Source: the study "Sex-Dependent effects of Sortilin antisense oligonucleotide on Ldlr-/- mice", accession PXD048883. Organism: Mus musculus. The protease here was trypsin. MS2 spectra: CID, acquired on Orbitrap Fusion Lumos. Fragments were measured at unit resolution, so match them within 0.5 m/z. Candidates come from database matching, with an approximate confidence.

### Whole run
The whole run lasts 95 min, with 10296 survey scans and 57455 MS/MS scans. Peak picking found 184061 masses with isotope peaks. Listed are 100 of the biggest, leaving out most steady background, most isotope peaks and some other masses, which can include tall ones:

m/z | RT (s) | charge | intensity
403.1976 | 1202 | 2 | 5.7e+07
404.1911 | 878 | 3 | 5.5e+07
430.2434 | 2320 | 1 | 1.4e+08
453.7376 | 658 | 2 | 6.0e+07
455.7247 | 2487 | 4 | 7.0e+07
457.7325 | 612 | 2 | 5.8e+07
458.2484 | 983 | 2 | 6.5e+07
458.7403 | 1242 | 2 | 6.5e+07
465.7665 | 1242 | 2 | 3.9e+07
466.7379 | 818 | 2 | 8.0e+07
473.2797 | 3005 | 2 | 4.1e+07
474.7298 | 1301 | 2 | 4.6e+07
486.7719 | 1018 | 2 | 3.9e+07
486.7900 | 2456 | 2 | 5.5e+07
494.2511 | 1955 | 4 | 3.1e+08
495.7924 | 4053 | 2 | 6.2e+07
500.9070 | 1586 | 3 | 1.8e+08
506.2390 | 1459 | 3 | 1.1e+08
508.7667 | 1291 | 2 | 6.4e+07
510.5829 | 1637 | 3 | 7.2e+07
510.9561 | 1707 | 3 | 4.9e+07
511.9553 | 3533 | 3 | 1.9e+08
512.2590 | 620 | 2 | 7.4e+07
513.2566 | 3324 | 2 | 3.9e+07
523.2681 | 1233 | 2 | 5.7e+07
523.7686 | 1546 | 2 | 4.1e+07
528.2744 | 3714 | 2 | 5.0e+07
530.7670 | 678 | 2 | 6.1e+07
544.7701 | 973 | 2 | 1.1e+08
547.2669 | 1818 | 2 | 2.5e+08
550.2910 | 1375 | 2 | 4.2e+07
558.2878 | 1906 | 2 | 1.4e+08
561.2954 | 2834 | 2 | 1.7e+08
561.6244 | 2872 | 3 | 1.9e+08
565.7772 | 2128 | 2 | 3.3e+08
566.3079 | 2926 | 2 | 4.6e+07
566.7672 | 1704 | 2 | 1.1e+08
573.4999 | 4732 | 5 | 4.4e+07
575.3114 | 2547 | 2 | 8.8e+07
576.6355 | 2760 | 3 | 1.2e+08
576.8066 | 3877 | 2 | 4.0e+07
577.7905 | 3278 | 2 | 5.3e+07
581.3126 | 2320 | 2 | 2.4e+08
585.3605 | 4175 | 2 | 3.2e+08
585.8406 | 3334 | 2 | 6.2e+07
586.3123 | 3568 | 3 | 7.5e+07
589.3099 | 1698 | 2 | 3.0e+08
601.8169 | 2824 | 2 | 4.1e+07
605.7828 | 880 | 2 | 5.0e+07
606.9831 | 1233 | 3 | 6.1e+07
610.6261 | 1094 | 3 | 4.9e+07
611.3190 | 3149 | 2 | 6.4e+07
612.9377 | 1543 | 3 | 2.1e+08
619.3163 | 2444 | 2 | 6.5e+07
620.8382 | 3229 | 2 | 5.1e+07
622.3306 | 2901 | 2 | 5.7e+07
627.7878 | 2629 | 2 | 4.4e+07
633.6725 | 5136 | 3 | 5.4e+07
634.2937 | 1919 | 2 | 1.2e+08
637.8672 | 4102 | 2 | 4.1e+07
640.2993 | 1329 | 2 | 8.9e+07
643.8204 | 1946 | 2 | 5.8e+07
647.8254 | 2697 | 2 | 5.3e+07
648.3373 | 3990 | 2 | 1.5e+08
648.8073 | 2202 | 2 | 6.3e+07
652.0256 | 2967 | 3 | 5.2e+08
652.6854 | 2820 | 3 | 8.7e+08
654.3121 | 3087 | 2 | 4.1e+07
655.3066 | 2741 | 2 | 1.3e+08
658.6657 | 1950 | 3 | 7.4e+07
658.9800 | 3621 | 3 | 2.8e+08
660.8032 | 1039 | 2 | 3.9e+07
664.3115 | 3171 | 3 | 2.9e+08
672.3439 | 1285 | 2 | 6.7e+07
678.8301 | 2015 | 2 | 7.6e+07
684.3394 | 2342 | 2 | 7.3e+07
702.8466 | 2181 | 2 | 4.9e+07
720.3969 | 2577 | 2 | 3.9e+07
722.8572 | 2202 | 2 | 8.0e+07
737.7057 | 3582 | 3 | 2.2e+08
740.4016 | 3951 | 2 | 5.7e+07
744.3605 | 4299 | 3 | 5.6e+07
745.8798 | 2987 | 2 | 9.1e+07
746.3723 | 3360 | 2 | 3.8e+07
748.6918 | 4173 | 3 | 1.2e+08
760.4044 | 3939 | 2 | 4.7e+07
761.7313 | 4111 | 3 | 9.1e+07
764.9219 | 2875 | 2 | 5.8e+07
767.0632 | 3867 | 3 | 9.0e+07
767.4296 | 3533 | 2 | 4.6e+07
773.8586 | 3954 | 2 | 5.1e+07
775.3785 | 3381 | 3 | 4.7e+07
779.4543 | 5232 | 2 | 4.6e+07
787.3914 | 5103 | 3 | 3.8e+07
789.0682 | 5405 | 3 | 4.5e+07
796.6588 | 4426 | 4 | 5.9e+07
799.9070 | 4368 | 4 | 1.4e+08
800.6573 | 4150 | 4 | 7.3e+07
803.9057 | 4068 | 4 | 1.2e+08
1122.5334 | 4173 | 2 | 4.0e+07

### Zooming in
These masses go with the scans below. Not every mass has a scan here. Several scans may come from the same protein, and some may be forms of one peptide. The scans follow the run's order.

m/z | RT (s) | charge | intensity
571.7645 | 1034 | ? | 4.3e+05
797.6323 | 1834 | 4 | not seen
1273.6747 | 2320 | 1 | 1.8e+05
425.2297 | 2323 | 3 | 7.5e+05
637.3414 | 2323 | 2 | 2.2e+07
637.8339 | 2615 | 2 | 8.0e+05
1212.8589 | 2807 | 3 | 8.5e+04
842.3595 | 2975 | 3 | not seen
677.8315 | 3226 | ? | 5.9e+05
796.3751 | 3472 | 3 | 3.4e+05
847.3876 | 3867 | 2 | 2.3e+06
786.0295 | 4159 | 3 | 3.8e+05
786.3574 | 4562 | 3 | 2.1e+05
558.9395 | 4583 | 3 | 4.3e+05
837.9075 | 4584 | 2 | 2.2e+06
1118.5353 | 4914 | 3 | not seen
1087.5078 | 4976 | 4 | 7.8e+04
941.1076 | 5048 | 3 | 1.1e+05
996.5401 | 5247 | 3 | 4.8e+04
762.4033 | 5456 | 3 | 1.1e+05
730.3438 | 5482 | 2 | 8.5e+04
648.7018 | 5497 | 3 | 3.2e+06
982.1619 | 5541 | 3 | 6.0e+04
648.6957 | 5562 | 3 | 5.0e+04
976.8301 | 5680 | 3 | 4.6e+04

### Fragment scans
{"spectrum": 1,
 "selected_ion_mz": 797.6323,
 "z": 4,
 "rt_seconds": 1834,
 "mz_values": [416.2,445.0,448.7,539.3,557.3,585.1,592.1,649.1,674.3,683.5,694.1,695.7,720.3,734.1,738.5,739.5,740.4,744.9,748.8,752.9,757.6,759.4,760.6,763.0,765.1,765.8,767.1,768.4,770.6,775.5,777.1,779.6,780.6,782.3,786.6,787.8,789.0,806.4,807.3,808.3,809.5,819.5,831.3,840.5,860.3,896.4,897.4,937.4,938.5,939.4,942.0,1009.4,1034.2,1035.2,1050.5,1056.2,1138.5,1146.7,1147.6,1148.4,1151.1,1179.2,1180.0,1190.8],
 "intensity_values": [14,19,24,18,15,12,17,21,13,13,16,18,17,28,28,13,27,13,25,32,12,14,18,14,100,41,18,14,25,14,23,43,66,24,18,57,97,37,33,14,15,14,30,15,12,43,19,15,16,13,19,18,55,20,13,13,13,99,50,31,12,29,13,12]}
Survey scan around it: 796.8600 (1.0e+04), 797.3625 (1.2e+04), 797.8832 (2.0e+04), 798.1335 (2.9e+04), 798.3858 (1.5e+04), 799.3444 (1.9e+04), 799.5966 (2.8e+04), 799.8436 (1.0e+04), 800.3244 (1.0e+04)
Annotated peaks:
y7 734.1
y8 831.3
y20++ 1034.2
y23++ 1146.7
b5 539.3
b8 809.5
b9 896.4
b11 1050.5
b16++ 787.8
b24++ 1179.2
b7-H2O 720.3
b9 isotope 897.4
First choice: PIQAEAQASPGAPINQSGHQDTTGPGSTDAQR [probable]

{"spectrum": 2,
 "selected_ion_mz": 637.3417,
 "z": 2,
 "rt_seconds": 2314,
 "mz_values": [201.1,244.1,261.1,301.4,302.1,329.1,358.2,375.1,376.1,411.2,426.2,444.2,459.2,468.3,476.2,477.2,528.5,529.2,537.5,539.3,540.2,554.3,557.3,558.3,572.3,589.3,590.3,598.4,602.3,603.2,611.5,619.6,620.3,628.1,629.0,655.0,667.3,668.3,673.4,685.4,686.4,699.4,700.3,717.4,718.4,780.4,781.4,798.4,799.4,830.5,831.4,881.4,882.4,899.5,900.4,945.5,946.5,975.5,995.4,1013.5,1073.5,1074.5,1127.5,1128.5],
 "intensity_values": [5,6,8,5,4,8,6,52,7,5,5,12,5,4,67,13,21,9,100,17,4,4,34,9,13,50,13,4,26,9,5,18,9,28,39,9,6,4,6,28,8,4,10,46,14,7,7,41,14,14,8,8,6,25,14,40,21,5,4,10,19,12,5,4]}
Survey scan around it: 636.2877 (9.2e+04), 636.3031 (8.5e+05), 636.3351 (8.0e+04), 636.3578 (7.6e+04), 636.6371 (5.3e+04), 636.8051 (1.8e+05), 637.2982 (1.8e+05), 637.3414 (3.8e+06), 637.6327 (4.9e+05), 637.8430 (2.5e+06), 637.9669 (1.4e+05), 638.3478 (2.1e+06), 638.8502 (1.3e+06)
Annotated peaks:
y2 261.1
y3 375.1
y4 476.2
y5 589.3
y6 717.4
y7 830.5
y8 945.5
y9 1073.5
y9++ 537.5
b2 201.1
b3 329.1
b4 444.2
b5 557.3
b6 685.4
b7 798.4
b8 899.5
b9 1013.5
b10 1127.5
y2-NH3 244.1
y3-NH3 358.2
y4-NH3 459.2
y5-NH3 572.3
y6-H2O 699.4
y6-NH3 700.3
y9-H2O++ 528.5
b4-H2O 426.2
b5-H2O 539.3
b6-H2O 667.3
b7-H2O 780.4
b8-H2O 881.4
b9-H2O 995.4
a5 529.2
prec-H2O++ 628.1
y3 isotope 376.1
y4 isotope 477.2
b5 isotope 558.3
y5 isotope 590.3
b6 isotope 686.4
y6 isotope 718.4
b7 isotope 799.4
y7 isotope 831.4
b8 isotope 900.4
y8 isotope 946.5
y9 isotope 1074.5
b10 isotope 1128.5
First choice: SLQDLQLTNNK [secure]

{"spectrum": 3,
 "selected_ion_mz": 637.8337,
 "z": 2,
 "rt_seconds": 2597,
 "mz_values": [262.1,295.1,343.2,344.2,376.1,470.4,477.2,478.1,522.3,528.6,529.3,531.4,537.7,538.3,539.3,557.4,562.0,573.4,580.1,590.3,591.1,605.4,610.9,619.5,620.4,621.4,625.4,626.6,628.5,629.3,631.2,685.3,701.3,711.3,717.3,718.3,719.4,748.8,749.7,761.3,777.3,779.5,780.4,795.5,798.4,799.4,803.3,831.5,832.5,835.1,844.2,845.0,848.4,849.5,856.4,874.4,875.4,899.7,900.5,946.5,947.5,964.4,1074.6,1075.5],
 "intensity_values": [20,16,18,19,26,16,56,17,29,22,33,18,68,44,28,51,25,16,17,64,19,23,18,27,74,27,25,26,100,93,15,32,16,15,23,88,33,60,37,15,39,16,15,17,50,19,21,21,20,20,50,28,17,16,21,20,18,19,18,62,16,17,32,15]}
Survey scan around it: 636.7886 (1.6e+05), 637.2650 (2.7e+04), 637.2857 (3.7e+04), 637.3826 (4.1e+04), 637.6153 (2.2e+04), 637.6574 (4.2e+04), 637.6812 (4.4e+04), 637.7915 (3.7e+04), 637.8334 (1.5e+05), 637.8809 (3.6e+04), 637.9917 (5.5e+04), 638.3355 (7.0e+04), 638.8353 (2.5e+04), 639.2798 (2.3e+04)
Relative to scan 2, the neutral mass is about 0.98 Da heavier. The peaks in common include scan 2's b5, b6, b7 and y9++.
Annotated peaks:
y2 262.1
y3 376.1
y4 477.2
y5 590.3
y6 718.3
y7 831.5
y8 946.5
y9 1074.6
y9++ 537.7
b5 557.4
b6 685.3
b7 798.4
y6-NH3 701.3
prec-H2O++ 628.5
y4 isotope 478.1
y5 isotope 591.1
y6 isotope 719.4
b7 isotope 799.4
y8 isotope 947.5
y9 isotope 1075.5
First choice: SLQDLQLTNN(deam)K [favoured] or SLQDLQLTN(deam)NK [outside chance]
Too few site-determining ions to place the modification firmly.

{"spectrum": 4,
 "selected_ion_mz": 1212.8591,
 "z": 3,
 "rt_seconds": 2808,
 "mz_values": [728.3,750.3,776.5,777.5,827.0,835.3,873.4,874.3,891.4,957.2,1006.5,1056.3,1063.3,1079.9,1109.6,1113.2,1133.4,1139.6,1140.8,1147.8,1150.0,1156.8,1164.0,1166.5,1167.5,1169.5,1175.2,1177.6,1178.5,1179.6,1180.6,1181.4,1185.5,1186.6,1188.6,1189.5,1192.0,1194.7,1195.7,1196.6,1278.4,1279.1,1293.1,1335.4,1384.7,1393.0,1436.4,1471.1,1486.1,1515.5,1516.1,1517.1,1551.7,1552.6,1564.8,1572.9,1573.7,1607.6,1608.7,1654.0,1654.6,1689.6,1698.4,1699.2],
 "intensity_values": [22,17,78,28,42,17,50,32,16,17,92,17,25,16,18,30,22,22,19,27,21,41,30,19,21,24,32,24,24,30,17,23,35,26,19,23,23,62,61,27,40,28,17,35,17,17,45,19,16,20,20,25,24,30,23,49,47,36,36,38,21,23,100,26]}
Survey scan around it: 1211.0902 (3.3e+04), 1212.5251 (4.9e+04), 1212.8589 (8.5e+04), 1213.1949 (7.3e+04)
Annotated peaks:
y7 776.5
y8 873.4
y10 1139.6
y14 1551.7
y15++ 827.0
y16++ 891.4
y18++ 1006.5
y19++ 1056.3
y23++ 1278.4
y24++ 1335.4
y25++ 1393.0
y26++ 1436.4
y29++ 1654.6
y30++ 1698.4
b20++ 1156.8
b21++ 1185.5
b7-H2O 835.3
b14-H2O 1607.6
y27++ or b27++ 1516.1
y7 isotope 777.5
y8 isotope 874.3
y10 isotope 1140.8
b14-H2O isotope 1608.7
First choice: QISYNC(cam)SDLDQSN(deam)VTEETPEGEEHPVADTENK [uncertain] or QISYNC(cam)SDLDQ(deam)SNVTEETPEGEEHPVADTENK [outside chance] or QISYNC(cam)SDLDQSNVTEETPEGEEHPVADTENK with an M+1 precursor [outside chance]

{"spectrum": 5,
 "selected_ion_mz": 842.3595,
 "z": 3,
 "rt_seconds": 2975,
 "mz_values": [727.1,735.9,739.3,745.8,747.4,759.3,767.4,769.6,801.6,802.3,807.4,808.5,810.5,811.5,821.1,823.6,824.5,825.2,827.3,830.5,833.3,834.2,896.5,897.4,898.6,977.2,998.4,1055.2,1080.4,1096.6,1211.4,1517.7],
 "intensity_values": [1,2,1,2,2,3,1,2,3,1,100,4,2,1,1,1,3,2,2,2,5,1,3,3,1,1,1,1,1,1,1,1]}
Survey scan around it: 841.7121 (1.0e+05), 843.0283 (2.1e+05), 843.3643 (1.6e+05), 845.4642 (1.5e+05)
Annotated peaks: none
First choice: no reliable match

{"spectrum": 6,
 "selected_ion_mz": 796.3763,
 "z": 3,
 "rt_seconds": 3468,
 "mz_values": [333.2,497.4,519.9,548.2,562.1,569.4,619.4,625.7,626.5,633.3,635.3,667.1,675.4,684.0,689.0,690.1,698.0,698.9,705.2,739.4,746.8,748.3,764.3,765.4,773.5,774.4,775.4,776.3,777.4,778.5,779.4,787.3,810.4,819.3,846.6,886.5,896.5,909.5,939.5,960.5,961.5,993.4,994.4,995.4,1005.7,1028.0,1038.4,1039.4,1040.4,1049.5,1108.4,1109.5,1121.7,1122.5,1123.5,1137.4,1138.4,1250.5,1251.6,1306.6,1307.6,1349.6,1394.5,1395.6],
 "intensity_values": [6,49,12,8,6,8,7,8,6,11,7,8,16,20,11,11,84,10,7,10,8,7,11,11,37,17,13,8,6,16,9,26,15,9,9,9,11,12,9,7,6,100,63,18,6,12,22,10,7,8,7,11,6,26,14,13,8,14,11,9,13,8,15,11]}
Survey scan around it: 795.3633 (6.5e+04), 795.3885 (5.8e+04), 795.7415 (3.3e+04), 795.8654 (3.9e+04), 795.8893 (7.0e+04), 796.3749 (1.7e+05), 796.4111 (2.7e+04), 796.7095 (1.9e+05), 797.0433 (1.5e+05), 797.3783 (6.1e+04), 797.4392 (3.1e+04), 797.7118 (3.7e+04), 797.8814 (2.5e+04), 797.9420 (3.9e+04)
Annotated peaks:
y7 748.3
y10 1122.5
y11 1250.5
y11++ 625.7
y12 1349.6
y12++ 675.4
b10 1038.4
b11 1137.4
b11++ 569.4
b12++ 633.3
b14++ 764.3
b20++ 1049.5
b10 isotope 1039.4
y10 isotope 1123.5
b11 isotope 1138.4
y11 isotope 1251.6
First choice: NPGPESPTEEVQNFLQSGSVDR [uncertain]

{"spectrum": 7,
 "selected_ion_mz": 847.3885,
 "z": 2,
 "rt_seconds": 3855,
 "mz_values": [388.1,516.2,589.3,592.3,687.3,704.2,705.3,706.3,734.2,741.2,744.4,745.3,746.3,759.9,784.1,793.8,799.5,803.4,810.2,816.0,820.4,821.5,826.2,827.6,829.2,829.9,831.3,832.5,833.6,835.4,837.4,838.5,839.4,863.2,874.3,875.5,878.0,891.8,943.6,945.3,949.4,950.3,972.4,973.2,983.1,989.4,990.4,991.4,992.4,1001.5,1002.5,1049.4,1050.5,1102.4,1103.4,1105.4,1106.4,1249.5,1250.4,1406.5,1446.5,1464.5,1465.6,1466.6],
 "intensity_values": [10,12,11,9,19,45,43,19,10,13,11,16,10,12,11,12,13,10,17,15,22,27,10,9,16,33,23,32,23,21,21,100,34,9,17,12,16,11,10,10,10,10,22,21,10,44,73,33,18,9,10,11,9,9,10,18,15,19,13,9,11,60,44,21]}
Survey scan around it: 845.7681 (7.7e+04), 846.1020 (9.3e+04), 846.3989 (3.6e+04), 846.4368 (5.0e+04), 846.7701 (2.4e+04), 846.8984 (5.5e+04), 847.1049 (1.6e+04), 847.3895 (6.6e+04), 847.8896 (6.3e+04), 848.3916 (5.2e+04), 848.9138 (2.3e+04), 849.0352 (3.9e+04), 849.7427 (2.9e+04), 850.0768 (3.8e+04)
Annotated peaks: none
First choice: no reliable match

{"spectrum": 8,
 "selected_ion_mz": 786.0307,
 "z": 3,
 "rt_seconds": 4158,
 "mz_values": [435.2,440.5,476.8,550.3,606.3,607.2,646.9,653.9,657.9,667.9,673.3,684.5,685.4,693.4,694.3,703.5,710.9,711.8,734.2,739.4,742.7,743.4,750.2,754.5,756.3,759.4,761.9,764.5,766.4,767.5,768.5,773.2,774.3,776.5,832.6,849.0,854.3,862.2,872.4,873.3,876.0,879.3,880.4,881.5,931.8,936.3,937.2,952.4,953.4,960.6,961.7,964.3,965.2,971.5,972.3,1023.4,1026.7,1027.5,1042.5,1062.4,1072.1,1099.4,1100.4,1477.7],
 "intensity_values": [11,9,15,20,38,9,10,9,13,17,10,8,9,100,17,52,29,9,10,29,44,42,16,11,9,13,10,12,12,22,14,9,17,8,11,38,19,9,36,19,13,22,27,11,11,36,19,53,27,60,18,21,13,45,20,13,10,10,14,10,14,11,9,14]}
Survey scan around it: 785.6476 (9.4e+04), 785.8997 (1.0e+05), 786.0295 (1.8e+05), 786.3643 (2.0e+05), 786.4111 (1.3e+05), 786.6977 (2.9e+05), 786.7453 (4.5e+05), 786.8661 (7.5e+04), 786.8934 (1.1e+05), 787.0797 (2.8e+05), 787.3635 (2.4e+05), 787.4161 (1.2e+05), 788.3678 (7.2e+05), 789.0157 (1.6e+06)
Annotated peaks:
y3 435.2
y5 606.3
y7 879.3
y8 936.3
y9 1099.4
y9++ 550.3
y11++ 657.9
y13++ 742.7
b7 759.4
b8 872.4
b9 971.5
b10 1042.5
b13++ 710.9
b14 1477.7
b14++ 739.4
b15++ 832.6
b16++ 876.0
b8-H2O 854.3
b18-H2O++ 952.4
y12++ or y6 693.4
y5 isotope 607.2
b8 isotope 873.3
y8 isotope 937.2
b9 isotope 972.3
y9 isotope 1100.4
First choice: LTESPC(cam)ALVASQYGWSGNMER [secure]

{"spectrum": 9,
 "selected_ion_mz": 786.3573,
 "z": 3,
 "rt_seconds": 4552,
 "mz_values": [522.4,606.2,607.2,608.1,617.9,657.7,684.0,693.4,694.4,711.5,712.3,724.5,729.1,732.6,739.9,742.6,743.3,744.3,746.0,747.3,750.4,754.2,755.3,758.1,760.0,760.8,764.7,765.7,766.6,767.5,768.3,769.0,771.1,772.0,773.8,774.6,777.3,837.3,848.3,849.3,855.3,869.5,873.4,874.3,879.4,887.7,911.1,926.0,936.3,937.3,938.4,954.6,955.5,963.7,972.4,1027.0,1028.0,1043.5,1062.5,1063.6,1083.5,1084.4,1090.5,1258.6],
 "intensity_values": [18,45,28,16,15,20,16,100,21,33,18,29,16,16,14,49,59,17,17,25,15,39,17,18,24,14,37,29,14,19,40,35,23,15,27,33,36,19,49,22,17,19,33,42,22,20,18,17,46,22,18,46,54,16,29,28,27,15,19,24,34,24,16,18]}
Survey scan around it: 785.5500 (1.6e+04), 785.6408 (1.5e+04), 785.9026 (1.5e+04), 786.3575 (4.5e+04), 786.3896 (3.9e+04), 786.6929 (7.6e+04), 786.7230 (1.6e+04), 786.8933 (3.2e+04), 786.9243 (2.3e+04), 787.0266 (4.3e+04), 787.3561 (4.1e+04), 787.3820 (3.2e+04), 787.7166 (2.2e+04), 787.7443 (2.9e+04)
Annotated peaks: none
First choice: unassigned

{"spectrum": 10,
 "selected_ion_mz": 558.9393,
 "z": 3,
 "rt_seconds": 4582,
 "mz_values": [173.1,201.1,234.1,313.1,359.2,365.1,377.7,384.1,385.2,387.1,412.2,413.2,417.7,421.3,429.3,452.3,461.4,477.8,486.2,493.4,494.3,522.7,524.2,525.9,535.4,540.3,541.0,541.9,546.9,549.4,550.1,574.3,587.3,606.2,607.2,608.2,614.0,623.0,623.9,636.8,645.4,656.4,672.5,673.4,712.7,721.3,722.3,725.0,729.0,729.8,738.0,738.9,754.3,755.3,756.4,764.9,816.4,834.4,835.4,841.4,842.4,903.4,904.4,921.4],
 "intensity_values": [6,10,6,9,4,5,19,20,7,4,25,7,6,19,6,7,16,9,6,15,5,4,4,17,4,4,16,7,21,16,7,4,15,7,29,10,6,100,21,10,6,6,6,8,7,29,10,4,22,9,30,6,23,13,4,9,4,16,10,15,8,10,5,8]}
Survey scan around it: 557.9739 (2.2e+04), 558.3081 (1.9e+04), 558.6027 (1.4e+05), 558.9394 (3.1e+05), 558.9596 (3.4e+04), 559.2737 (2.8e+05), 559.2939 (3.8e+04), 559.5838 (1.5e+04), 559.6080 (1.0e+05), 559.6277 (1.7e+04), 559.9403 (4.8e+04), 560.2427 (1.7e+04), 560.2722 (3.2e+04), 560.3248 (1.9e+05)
Annotated peaks:
y2 234.1
y3 365.1
y5 607.2
y6 754.3
y6++ 377.7
y7 841.4
y7++ 421.3
y8++ 477.8
y11++ 673.4
y12++ 738.0
b2 201.1
b5 606.2
b6 721.3
b7 834.4
b7++ 417.7
b8 921.4
b8++ 461.4
b13++ 764.9
y7-H2O++ 412.2
b7-H2O 816.4
b8-H2O 903.4
b8-H2O++ 452.3
b9-H2O++ 525.9
a2 173.1
y5 isotope 608.2
b6 isotope 722.3
y6 isotope 755.3
b7 isotope 835.4
y7 isotope 842.4
b8-H2O isotope 904.4
First choice: SLEYLDLSFNQMSK [secure]

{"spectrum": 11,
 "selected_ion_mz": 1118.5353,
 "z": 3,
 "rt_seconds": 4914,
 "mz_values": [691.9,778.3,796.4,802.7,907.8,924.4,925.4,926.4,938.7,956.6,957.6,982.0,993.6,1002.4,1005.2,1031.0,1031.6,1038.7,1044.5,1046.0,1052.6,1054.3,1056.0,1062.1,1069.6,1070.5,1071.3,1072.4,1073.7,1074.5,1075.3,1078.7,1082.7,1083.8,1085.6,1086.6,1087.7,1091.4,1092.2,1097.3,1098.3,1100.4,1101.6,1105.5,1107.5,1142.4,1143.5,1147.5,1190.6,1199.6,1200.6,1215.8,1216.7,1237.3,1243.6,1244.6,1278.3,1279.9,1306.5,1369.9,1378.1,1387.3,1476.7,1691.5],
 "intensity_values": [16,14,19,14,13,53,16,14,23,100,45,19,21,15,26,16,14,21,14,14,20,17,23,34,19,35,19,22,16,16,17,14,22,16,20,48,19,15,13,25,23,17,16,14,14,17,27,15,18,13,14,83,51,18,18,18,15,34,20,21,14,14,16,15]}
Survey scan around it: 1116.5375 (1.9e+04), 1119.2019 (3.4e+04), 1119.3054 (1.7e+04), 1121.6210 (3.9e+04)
Annotated peaks:
y9 956.6
y10 1085.6
y12 1243.6
y23++ 1215.8
y24++ 1279.9
b7 796.4
b8 924.4
b12 1306.5
b19++ 1056.0
b22++ 1199.6
b25++ 1369.9
b22-H2O++ 1190.6
b8 isotope 925.4
y9 isotope 957.6
First choice: SHDEITIQPGDIVM(ox)VDESQTGEPGWLGGELK [probable]

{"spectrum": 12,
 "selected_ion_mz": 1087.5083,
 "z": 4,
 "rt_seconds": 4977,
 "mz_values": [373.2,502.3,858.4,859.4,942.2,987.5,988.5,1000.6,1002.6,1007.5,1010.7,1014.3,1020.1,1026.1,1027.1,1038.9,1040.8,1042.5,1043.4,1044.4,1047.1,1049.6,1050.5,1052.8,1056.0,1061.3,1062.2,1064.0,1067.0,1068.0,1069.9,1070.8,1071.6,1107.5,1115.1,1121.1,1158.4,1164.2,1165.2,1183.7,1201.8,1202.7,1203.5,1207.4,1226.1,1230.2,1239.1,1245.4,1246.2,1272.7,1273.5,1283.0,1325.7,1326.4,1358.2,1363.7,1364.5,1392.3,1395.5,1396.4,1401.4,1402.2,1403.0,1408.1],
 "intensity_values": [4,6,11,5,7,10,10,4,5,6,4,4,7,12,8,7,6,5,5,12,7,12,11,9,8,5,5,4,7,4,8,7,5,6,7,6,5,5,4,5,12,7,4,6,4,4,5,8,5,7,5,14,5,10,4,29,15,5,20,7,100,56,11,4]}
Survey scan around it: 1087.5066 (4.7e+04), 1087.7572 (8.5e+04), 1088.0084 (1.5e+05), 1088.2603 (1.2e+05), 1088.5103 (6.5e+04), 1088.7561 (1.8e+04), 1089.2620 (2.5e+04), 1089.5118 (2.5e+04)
Annotated peaks:
y3 373.2
y4 502.3
y7 858.4
y8 987.5
y11 1272.7
b20++ 1245.4
b25+++ 1026.1
b26+++ 1049.6
y10-H2O 1183.7
y10 or b19++ 1201.8
y7 isotope 859.4
y11 isotope 1273.5
First choice: QREEQLVSFDSHEEWNQMQSQEEEAAITEQDLELIK [probable]

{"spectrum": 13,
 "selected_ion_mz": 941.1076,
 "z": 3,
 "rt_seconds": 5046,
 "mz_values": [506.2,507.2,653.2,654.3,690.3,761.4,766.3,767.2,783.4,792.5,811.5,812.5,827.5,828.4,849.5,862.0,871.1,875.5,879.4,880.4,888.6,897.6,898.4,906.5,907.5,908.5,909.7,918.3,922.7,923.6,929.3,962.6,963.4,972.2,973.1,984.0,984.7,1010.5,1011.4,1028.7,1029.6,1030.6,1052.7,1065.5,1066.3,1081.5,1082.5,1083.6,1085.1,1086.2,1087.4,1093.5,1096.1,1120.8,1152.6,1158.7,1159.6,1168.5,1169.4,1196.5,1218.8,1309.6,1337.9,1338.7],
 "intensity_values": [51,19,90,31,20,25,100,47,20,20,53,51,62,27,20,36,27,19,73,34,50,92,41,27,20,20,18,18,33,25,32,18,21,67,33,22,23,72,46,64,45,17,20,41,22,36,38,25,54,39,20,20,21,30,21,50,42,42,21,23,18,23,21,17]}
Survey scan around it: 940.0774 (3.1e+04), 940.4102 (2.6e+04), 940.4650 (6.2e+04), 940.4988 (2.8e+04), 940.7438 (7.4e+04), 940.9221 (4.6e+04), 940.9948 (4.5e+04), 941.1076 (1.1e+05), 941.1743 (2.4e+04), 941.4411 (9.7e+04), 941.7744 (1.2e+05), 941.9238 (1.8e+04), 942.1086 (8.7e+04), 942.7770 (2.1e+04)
Annotated peaks:
y4 506.2
y5 653.2
y6 766.3
y7 879.4
y8 1010.5
y9 1081.5
y10 1168.5
y22++ 1152.6
b7 690.3
b8 761.4
b9 875.5
b12 1196.5
b13 1309.6
b17++ 827.5
b18++ 871.1
b19++ 906.5
b20++ 972.2
b21++ 1028.7
b22++ 1085.1
b23++ 1158.7
b18-H2O++ 862.0
b19-H2O++ 897.6
y4 isotope 507.2
y5 isotope 654.3
y6 isotope 767.2
y7 isotope 880.4
y8 isotope 1011.4
y10 isotope 1169.4
First choice: PYGTVTAANSSFLTDGASAMLIM(ox)SEDR [secure]

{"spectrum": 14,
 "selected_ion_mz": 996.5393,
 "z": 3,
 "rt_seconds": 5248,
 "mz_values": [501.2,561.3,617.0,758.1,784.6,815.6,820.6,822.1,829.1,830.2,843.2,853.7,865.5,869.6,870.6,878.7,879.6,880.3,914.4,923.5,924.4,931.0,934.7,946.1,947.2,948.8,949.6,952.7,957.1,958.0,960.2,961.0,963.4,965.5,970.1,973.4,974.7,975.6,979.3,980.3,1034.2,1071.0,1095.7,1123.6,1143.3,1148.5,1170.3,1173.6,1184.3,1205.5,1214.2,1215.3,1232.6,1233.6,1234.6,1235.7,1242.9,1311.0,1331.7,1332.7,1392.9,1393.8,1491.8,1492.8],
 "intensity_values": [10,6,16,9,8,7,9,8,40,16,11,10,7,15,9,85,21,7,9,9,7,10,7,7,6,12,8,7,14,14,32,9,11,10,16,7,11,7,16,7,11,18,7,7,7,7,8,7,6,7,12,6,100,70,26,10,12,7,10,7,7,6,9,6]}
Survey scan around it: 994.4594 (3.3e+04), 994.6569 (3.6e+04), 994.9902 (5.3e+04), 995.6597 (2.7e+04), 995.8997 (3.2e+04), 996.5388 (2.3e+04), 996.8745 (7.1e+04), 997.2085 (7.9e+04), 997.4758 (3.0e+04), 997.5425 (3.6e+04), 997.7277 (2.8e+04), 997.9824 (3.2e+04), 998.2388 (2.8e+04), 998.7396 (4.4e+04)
Annotated peaks:
y5 561.3
y11 1232.6
y11++ 617.0
y12 1331.7
b13++ 758.1
b15++ 829.1
b16++ 878.7
b22++ 1214.2
b23++ 1242.9
b14-H2O++ 784.6
b8 or b16-H2O++ 869.6
y11 isotope 1233.6
y12 isotope 1332.7
First choice: VAATRQEIFQEQLAAVPEFQGLGPLFK [uncertain]

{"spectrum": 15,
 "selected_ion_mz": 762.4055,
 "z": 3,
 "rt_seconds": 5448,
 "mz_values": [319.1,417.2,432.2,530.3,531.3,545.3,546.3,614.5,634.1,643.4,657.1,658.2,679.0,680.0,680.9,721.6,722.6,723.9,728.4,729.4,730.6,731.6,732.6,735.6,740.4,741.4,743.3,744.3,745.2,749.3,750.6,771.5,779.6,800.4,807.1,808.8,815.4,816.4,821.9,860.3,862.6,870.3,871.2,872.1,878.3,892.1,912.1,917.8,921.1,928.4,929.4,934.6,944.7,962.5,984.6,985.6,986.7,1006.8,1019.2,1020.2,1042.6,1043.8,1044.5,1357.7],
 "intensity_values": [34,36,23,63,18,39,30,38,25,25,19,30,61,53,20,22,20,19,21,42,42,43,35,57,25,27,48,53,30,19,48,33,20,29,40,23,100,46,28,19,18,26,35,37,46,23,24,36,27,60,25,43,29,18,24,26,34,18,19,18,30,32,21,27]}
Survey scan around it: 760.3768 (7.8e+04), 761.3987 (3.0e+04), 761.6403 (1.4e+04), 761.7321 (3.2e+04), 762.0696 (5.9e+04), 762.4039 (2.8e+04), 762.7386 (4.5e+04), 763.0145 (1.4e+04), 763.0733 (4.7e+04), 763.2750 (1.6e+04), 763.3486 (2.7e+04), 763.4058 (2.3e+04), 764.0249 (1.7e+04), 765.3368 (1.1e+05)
Annotated peaks:
y3 417.2
y4 530.3
y5 643.4
y7 815.4
y8 928.4
y13++ 771.5
y15++ 870.3
b6 545.3
b8 743.3
b12++ 614.5
b13++ 679.0
b14++ 735.6
b17++ 878.3
b18++ 934.6
y6-NH3 741.4
y14++ or b16++ 821.9
y4 isotope 531.3
y7 isotope 816.4
y8 isotope 929.4
First choice: VGIGAFPTEQINEIGDLLQNR with an M+1 precursor [probable]

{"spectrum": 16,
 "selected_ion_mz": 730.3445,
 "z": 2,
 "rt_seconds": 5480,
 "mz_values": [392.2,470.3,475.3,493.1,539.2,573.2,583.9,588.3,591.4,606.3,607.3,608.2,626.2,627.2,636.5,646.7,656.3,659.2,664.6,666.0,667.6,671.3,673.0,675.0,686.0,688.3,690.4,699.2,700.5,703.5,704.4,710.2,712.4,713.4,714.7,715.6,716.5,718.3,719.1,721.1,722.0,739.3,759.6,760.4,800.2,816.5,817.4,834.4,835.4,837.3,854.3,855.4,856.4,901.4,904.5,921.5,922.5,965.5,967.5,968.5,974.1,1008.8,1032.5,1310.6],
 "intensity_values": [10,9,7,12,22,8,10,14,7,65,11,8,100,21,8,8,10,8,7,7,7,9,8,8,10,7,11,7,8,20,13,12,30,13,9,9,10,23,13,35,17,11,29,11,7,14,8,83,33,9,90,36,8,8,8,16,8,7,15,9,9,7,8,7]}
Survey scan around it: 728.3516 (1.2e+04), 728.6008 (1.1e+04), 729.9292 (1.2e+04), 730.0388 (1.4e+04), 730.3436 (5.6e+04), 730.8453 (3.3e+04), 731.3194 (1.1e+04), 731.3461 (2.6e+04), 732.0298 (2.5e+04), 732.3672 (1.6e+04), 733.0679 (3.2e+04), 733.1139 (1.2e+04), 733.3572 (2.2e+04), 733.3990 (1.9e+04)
Relative to scan 10, the neutral mass is about 215.12 Da lighter. Recurring here: scan 10's b5, b7 and b8. Moved by the same mass: that scan's y5 to 392.2 (y3 here), y6 to 539.2 (y4 here), y7 to 626.2 (y5 here).
Annotated peaks:
y3 392.2
y4 539.2
y5 626.2
y6 739.3
y7 854.3
y8 967.5
b4 493.1
b5 606.3
b7 834.4
b8 921.5
b11 1310.6
y7-NH3 837.3
b4-H2O 475.3
b5-H2O 588.3
prec-H2O++ 721.1
b5 isotope 607.3
y5 isotope 627.2
b7 isotope 835.4
y7 isotope 855.4
b8 isotope 922.5
y8 isotope 968.5
First choice: SLEYLDLSFNQM [secure]

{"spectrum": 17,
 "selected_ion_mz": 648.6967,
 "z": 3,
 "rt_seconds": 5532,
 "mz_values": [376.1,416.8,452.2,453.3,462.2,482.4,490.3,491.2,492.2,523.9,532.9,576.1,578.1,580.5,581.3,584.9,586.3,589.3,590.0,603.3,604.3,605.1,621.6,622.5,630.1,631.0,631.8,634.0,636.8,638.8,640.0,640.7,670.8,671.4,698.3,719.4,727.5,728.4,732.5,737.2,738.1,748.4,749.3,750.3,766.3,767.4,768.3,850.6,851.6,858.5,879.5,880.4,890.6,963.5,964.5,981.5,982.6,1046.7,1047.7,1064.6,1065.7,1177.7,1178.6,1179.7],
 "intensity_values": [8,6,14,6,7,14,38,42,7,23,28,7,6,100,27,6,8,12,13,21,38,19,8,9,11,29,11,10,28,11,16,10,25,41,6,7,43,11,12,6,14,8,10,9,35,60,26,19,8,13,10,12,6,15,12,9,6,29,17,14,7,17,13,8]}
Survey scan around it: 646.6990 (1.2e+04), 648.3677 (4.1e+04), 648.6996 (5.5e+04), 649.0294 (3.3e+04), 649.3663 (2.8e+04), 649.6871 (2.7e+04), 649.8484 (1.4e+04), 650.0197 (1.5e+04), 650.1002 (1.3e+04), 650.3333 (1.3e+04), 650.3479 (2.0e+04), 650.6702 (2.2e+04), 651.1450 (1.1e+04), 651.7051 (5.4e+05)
Annotated peaks:
y3 376.1
y4 491.2
y5 604.3
y6 767.4
y7 880.4
y8 981.5
y12++ 698.3
b5 452.2
b9 850.6
b10++ 482.4
b11 1064.6
b11++ 532.9
b12 1177.7
b12++ 589.3
b14++ 727.5
y5-H2O 586.3
y6-H2O 749.3
b8-H2O 719.4
b9-H2O++ 416.8
b11-H2O 1046.7
b11-H2O++ 523.9
b12-H2O++ 580.5
b17-H2O++ 890.6
b10 or y8-H2O 963.5
y4 isotope 492.2
y6 isotope 768.3
b9 isotope 851.6
y8 isotope 982.6
b11-H2O isotope 1047.7
b11 isotope 1065.7
b12 isotope 1178.6
First choice: LPAGLPTSLLTLYLDNN(deam)K [uncertain] or LPAGLPTSLLTLYLDN(deam)NK [uncertain]
Too few site-determining ions to place the modification firmly.

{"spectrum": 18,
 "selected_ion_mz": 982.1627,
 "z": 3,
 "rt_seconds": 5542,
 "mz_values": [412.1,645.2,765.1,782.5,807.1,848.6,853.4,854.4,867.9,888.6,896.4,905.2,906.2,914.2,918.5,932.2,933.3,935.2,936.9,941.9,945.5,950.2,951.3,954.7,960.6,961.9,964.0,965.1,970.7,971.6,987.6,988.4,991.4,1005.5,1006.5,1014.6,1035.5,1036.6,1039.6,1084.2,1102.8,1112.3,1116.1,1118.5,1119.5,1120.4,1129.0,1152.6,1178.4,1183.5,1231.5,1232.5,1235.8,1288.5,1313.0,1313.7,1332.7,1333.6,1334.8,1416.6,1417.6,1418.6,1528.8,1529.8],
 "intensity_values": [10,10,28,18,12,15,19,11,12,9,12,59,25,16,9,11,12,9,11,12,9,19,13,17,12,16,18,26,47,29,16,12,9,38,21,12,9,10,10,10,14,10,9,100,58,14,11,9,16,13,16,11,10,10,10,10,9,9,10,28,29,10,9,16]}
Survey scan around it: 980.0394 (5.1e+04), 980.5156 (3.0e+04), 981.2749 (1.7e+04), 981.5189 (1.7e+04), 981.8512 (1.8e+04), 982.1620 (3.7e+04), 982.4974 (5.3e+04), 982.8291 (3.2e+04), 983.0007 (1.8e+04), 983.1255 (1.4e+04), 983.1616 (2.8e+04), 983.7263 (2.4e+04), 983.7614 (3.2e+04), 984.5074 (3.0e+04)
Annotated peaks:
y10 1118.5
y11 1231.5
y12 1332.7
y14 1528.8
y14++ 765.1
y17++ 970.7
b10 1005.5
b12 1288.5
b13 1416.6
b15++ 807.1
b17++ 914.2
b16-H2O++ 848.6
b17-H2O++ 905.2
b22-H2O++ 1152.6
b10 isotope 1006.5
y10 isotope 1119.5
y11 isotope 1232.5
b13 isotope 1417.6
First choice: LVGSTADM(ox)TLPWQPVTLPDPEGFLTDK [probable]

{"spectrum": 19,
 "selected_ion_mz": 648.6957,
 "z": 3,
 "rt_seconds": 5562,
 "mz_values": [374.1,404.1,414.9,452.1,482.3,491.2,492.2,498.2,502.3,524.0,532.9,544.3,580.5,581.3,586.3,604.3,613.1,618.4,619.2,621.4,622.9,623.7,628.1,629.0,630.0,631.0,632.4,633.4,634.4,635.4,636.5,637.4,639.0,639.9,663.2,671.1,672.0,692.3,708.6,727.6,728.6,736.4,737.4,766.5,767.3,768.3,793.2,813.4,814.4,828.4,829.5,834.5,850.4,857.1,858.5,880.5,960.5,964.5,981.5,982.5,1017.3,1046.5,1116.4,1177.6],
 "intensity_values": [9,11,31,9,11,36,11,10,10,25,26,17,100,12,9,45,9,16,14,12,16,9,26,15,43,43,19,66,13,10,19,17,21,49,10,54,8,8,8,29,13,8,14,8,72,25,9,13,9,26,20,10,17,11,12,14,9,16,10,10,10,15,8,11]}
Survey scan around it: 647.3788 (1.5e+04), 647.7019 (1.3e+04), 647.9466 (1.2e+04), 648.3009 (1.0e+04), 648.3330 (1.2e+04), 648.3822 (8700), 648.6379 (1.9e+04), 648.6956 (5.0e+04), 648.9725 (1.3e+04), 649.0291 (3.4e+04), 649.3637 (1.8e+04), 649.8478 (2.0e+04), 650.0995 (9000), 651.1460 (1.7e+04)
Annotated peaks:
y4 491.2
y5 604.3
y6 767.3
y7 880.5
y8 981.5
b8 737.4
b9 850.4
b10++ 482.3
b11++ 532.9
b12 1177.6
b13++ 671.1
b14++ 727.6
y5-H2O 586.3
y8-NH3 964.5
b7-H2O 632.4
b12-H2O++ 580.5
y4 isotope 492.2
y6 isotope 768.3
First choice: LPAGLPTSLLTLYLDNN(deam)K [uncertain] or LPAGLPTSLLTLYLDN(deam)NK [uncertain]
Too few site-determining ions to place the modification firmly.

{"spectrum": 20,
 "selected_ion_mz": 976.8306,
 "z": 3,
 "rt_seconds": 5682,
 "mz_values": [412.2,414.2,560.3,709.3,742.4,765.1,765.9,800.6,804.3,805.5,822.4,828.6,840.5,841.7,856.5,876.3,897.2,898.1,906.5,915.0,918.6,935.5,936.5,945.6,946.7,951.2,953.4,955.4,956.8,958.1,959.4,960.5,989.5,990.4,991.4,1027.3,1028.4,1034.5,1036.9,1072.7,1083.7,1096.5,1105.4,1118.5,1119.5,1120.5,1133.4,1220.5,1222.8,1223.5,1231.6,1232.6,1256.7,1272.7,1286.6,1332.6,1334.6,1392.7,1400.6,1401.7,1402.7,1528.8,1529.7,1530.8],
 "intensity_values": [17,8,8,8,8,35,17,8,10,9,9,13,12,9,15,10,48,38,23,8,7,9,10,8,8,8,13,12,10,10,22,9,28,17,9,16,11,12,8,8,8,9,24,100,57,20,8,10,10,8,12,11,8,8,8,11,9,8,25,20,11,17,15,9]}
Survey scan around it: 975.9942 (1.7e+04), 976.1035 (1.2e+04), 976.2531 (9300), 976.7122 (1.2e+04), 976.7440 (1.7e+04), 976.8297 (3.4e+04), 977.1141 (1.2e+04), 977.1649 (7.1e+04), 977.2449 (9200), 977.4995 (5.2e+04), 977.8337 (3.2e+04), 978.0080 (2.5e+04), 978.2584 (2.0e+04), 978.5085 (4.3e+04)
Against scan 18, this peptide measures about 16.00 Da lighter. Recurring here: that scan's y10, y11, y12, y14 and y14++. Moved by the same mass: that scan's b10 to 989.5, b12 to 1272.7, b13 to 1400.6.
Annotated peaks:
y8 906.5
y10 1118.5
y11 1231.6
y12 1332.6
y14 1528.8
y14++ 765.1
y18++ 1027.3
y23++ 1286.6
b10 989.5
b12 1272.7
b13 1400.6
b25++ 1334.6
b16-H2O++ 840.5
b17-H2O++ 897.2
b18-H2O++ 945.6
b10 isotope 990.4
y10 isotope 1119.5
y11 isotope 1232.6
b13 isotope 1401.7
y14 isotope 1529.7
First choice: LVGSTADMTLPWQPVTLPDPEGFLTDK [probable]

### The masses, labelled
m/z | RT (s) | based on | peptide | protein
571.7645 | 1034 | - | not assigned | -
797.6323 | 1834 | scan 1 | PIQAEAQASPGAPINQSGHQDTTGPGSTDAQR | Lrrfip1
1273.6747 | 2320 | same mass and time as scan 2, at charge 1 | SLQDLQLTNNK | Lum
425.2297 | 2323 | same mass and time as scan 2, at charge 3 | SLQDLQLTNNK | Lum
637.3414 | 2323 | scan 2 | SLQDLQLTNNK | Lum
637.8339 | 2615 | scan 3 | SLQDLQLTNN(deam)K (site uncertain) | Lum
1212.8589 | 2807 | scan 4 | QISYNC(cam)SDLDQSN(deam)VTEETPEGEEHPVADTENK (modification uncertain) | Serbp1
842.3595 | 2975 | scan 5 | not assigned | -
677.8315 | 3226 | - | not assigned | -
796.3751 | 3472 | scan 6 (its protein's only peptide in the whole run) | NPGPESPTEEVQNFLQSGSVDR (uncertain) | Zfp773, if the peptide is right (rests on one peptide)
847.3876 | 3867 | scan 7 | not assigned | -
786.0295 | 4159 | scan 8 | LTESPC(cam)ALVASQYGWSGNMER | Hsp90b1
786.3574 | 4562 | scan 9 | not assigned | -
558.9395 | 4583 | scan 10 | SLEYLDLSFNQMSK | Lum
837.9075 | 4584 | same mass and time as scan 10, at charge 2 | SLEYLDLSFNQMSK | Lum
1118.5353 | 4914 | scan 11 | SHDEITIQPGDIVM(ox)VDESQTGEPGWLGGELK | Itsn1
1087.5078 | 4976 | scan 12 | QREEQLVSFDSHEEWNQMQSQEEEAAITEQDLELIK | Stx12
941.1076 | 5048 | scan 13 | PYGTVTAANSSFLTDGASAMLIM(ox)SEDR | Hadhb
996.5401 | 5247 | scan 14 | VAATRQEIFQEQLAAVPEFQGLGPLFK (uncertain) | Copg1, if the peptide is right
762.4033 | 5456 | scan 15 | VGIGAFPTEQINEIGDLLQNR with an M+1 precursor | -
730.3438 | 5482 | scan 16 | SLEYLDLSFNQM | Lum
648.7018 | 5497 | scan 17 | LPAGLPTSLLTLYLDNN(deam)K (site uncertain) | Lum
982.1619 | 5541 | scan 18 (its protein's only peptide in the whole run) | LVGSTADM(ox)TLPWQPVTLPDPEGFLTDK | Irf3 (rests on one peptide)
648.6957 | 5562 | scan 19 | LPAGLPTSLLTLYLDNN(deam)K (site uncertain) | Lum
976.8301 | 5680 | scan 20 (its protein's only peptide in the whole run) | LVGSTADMTLPWQPVTLPDPEGFLTDK | Irf3 (rests on one peptide)

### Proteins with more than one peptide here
- Scans 2, 3, 10, 16, 17 and 19: 4 peptides of Lumican (Lum, P51885). These scans cover residues 138-148 and 185-216 of its 338 residues.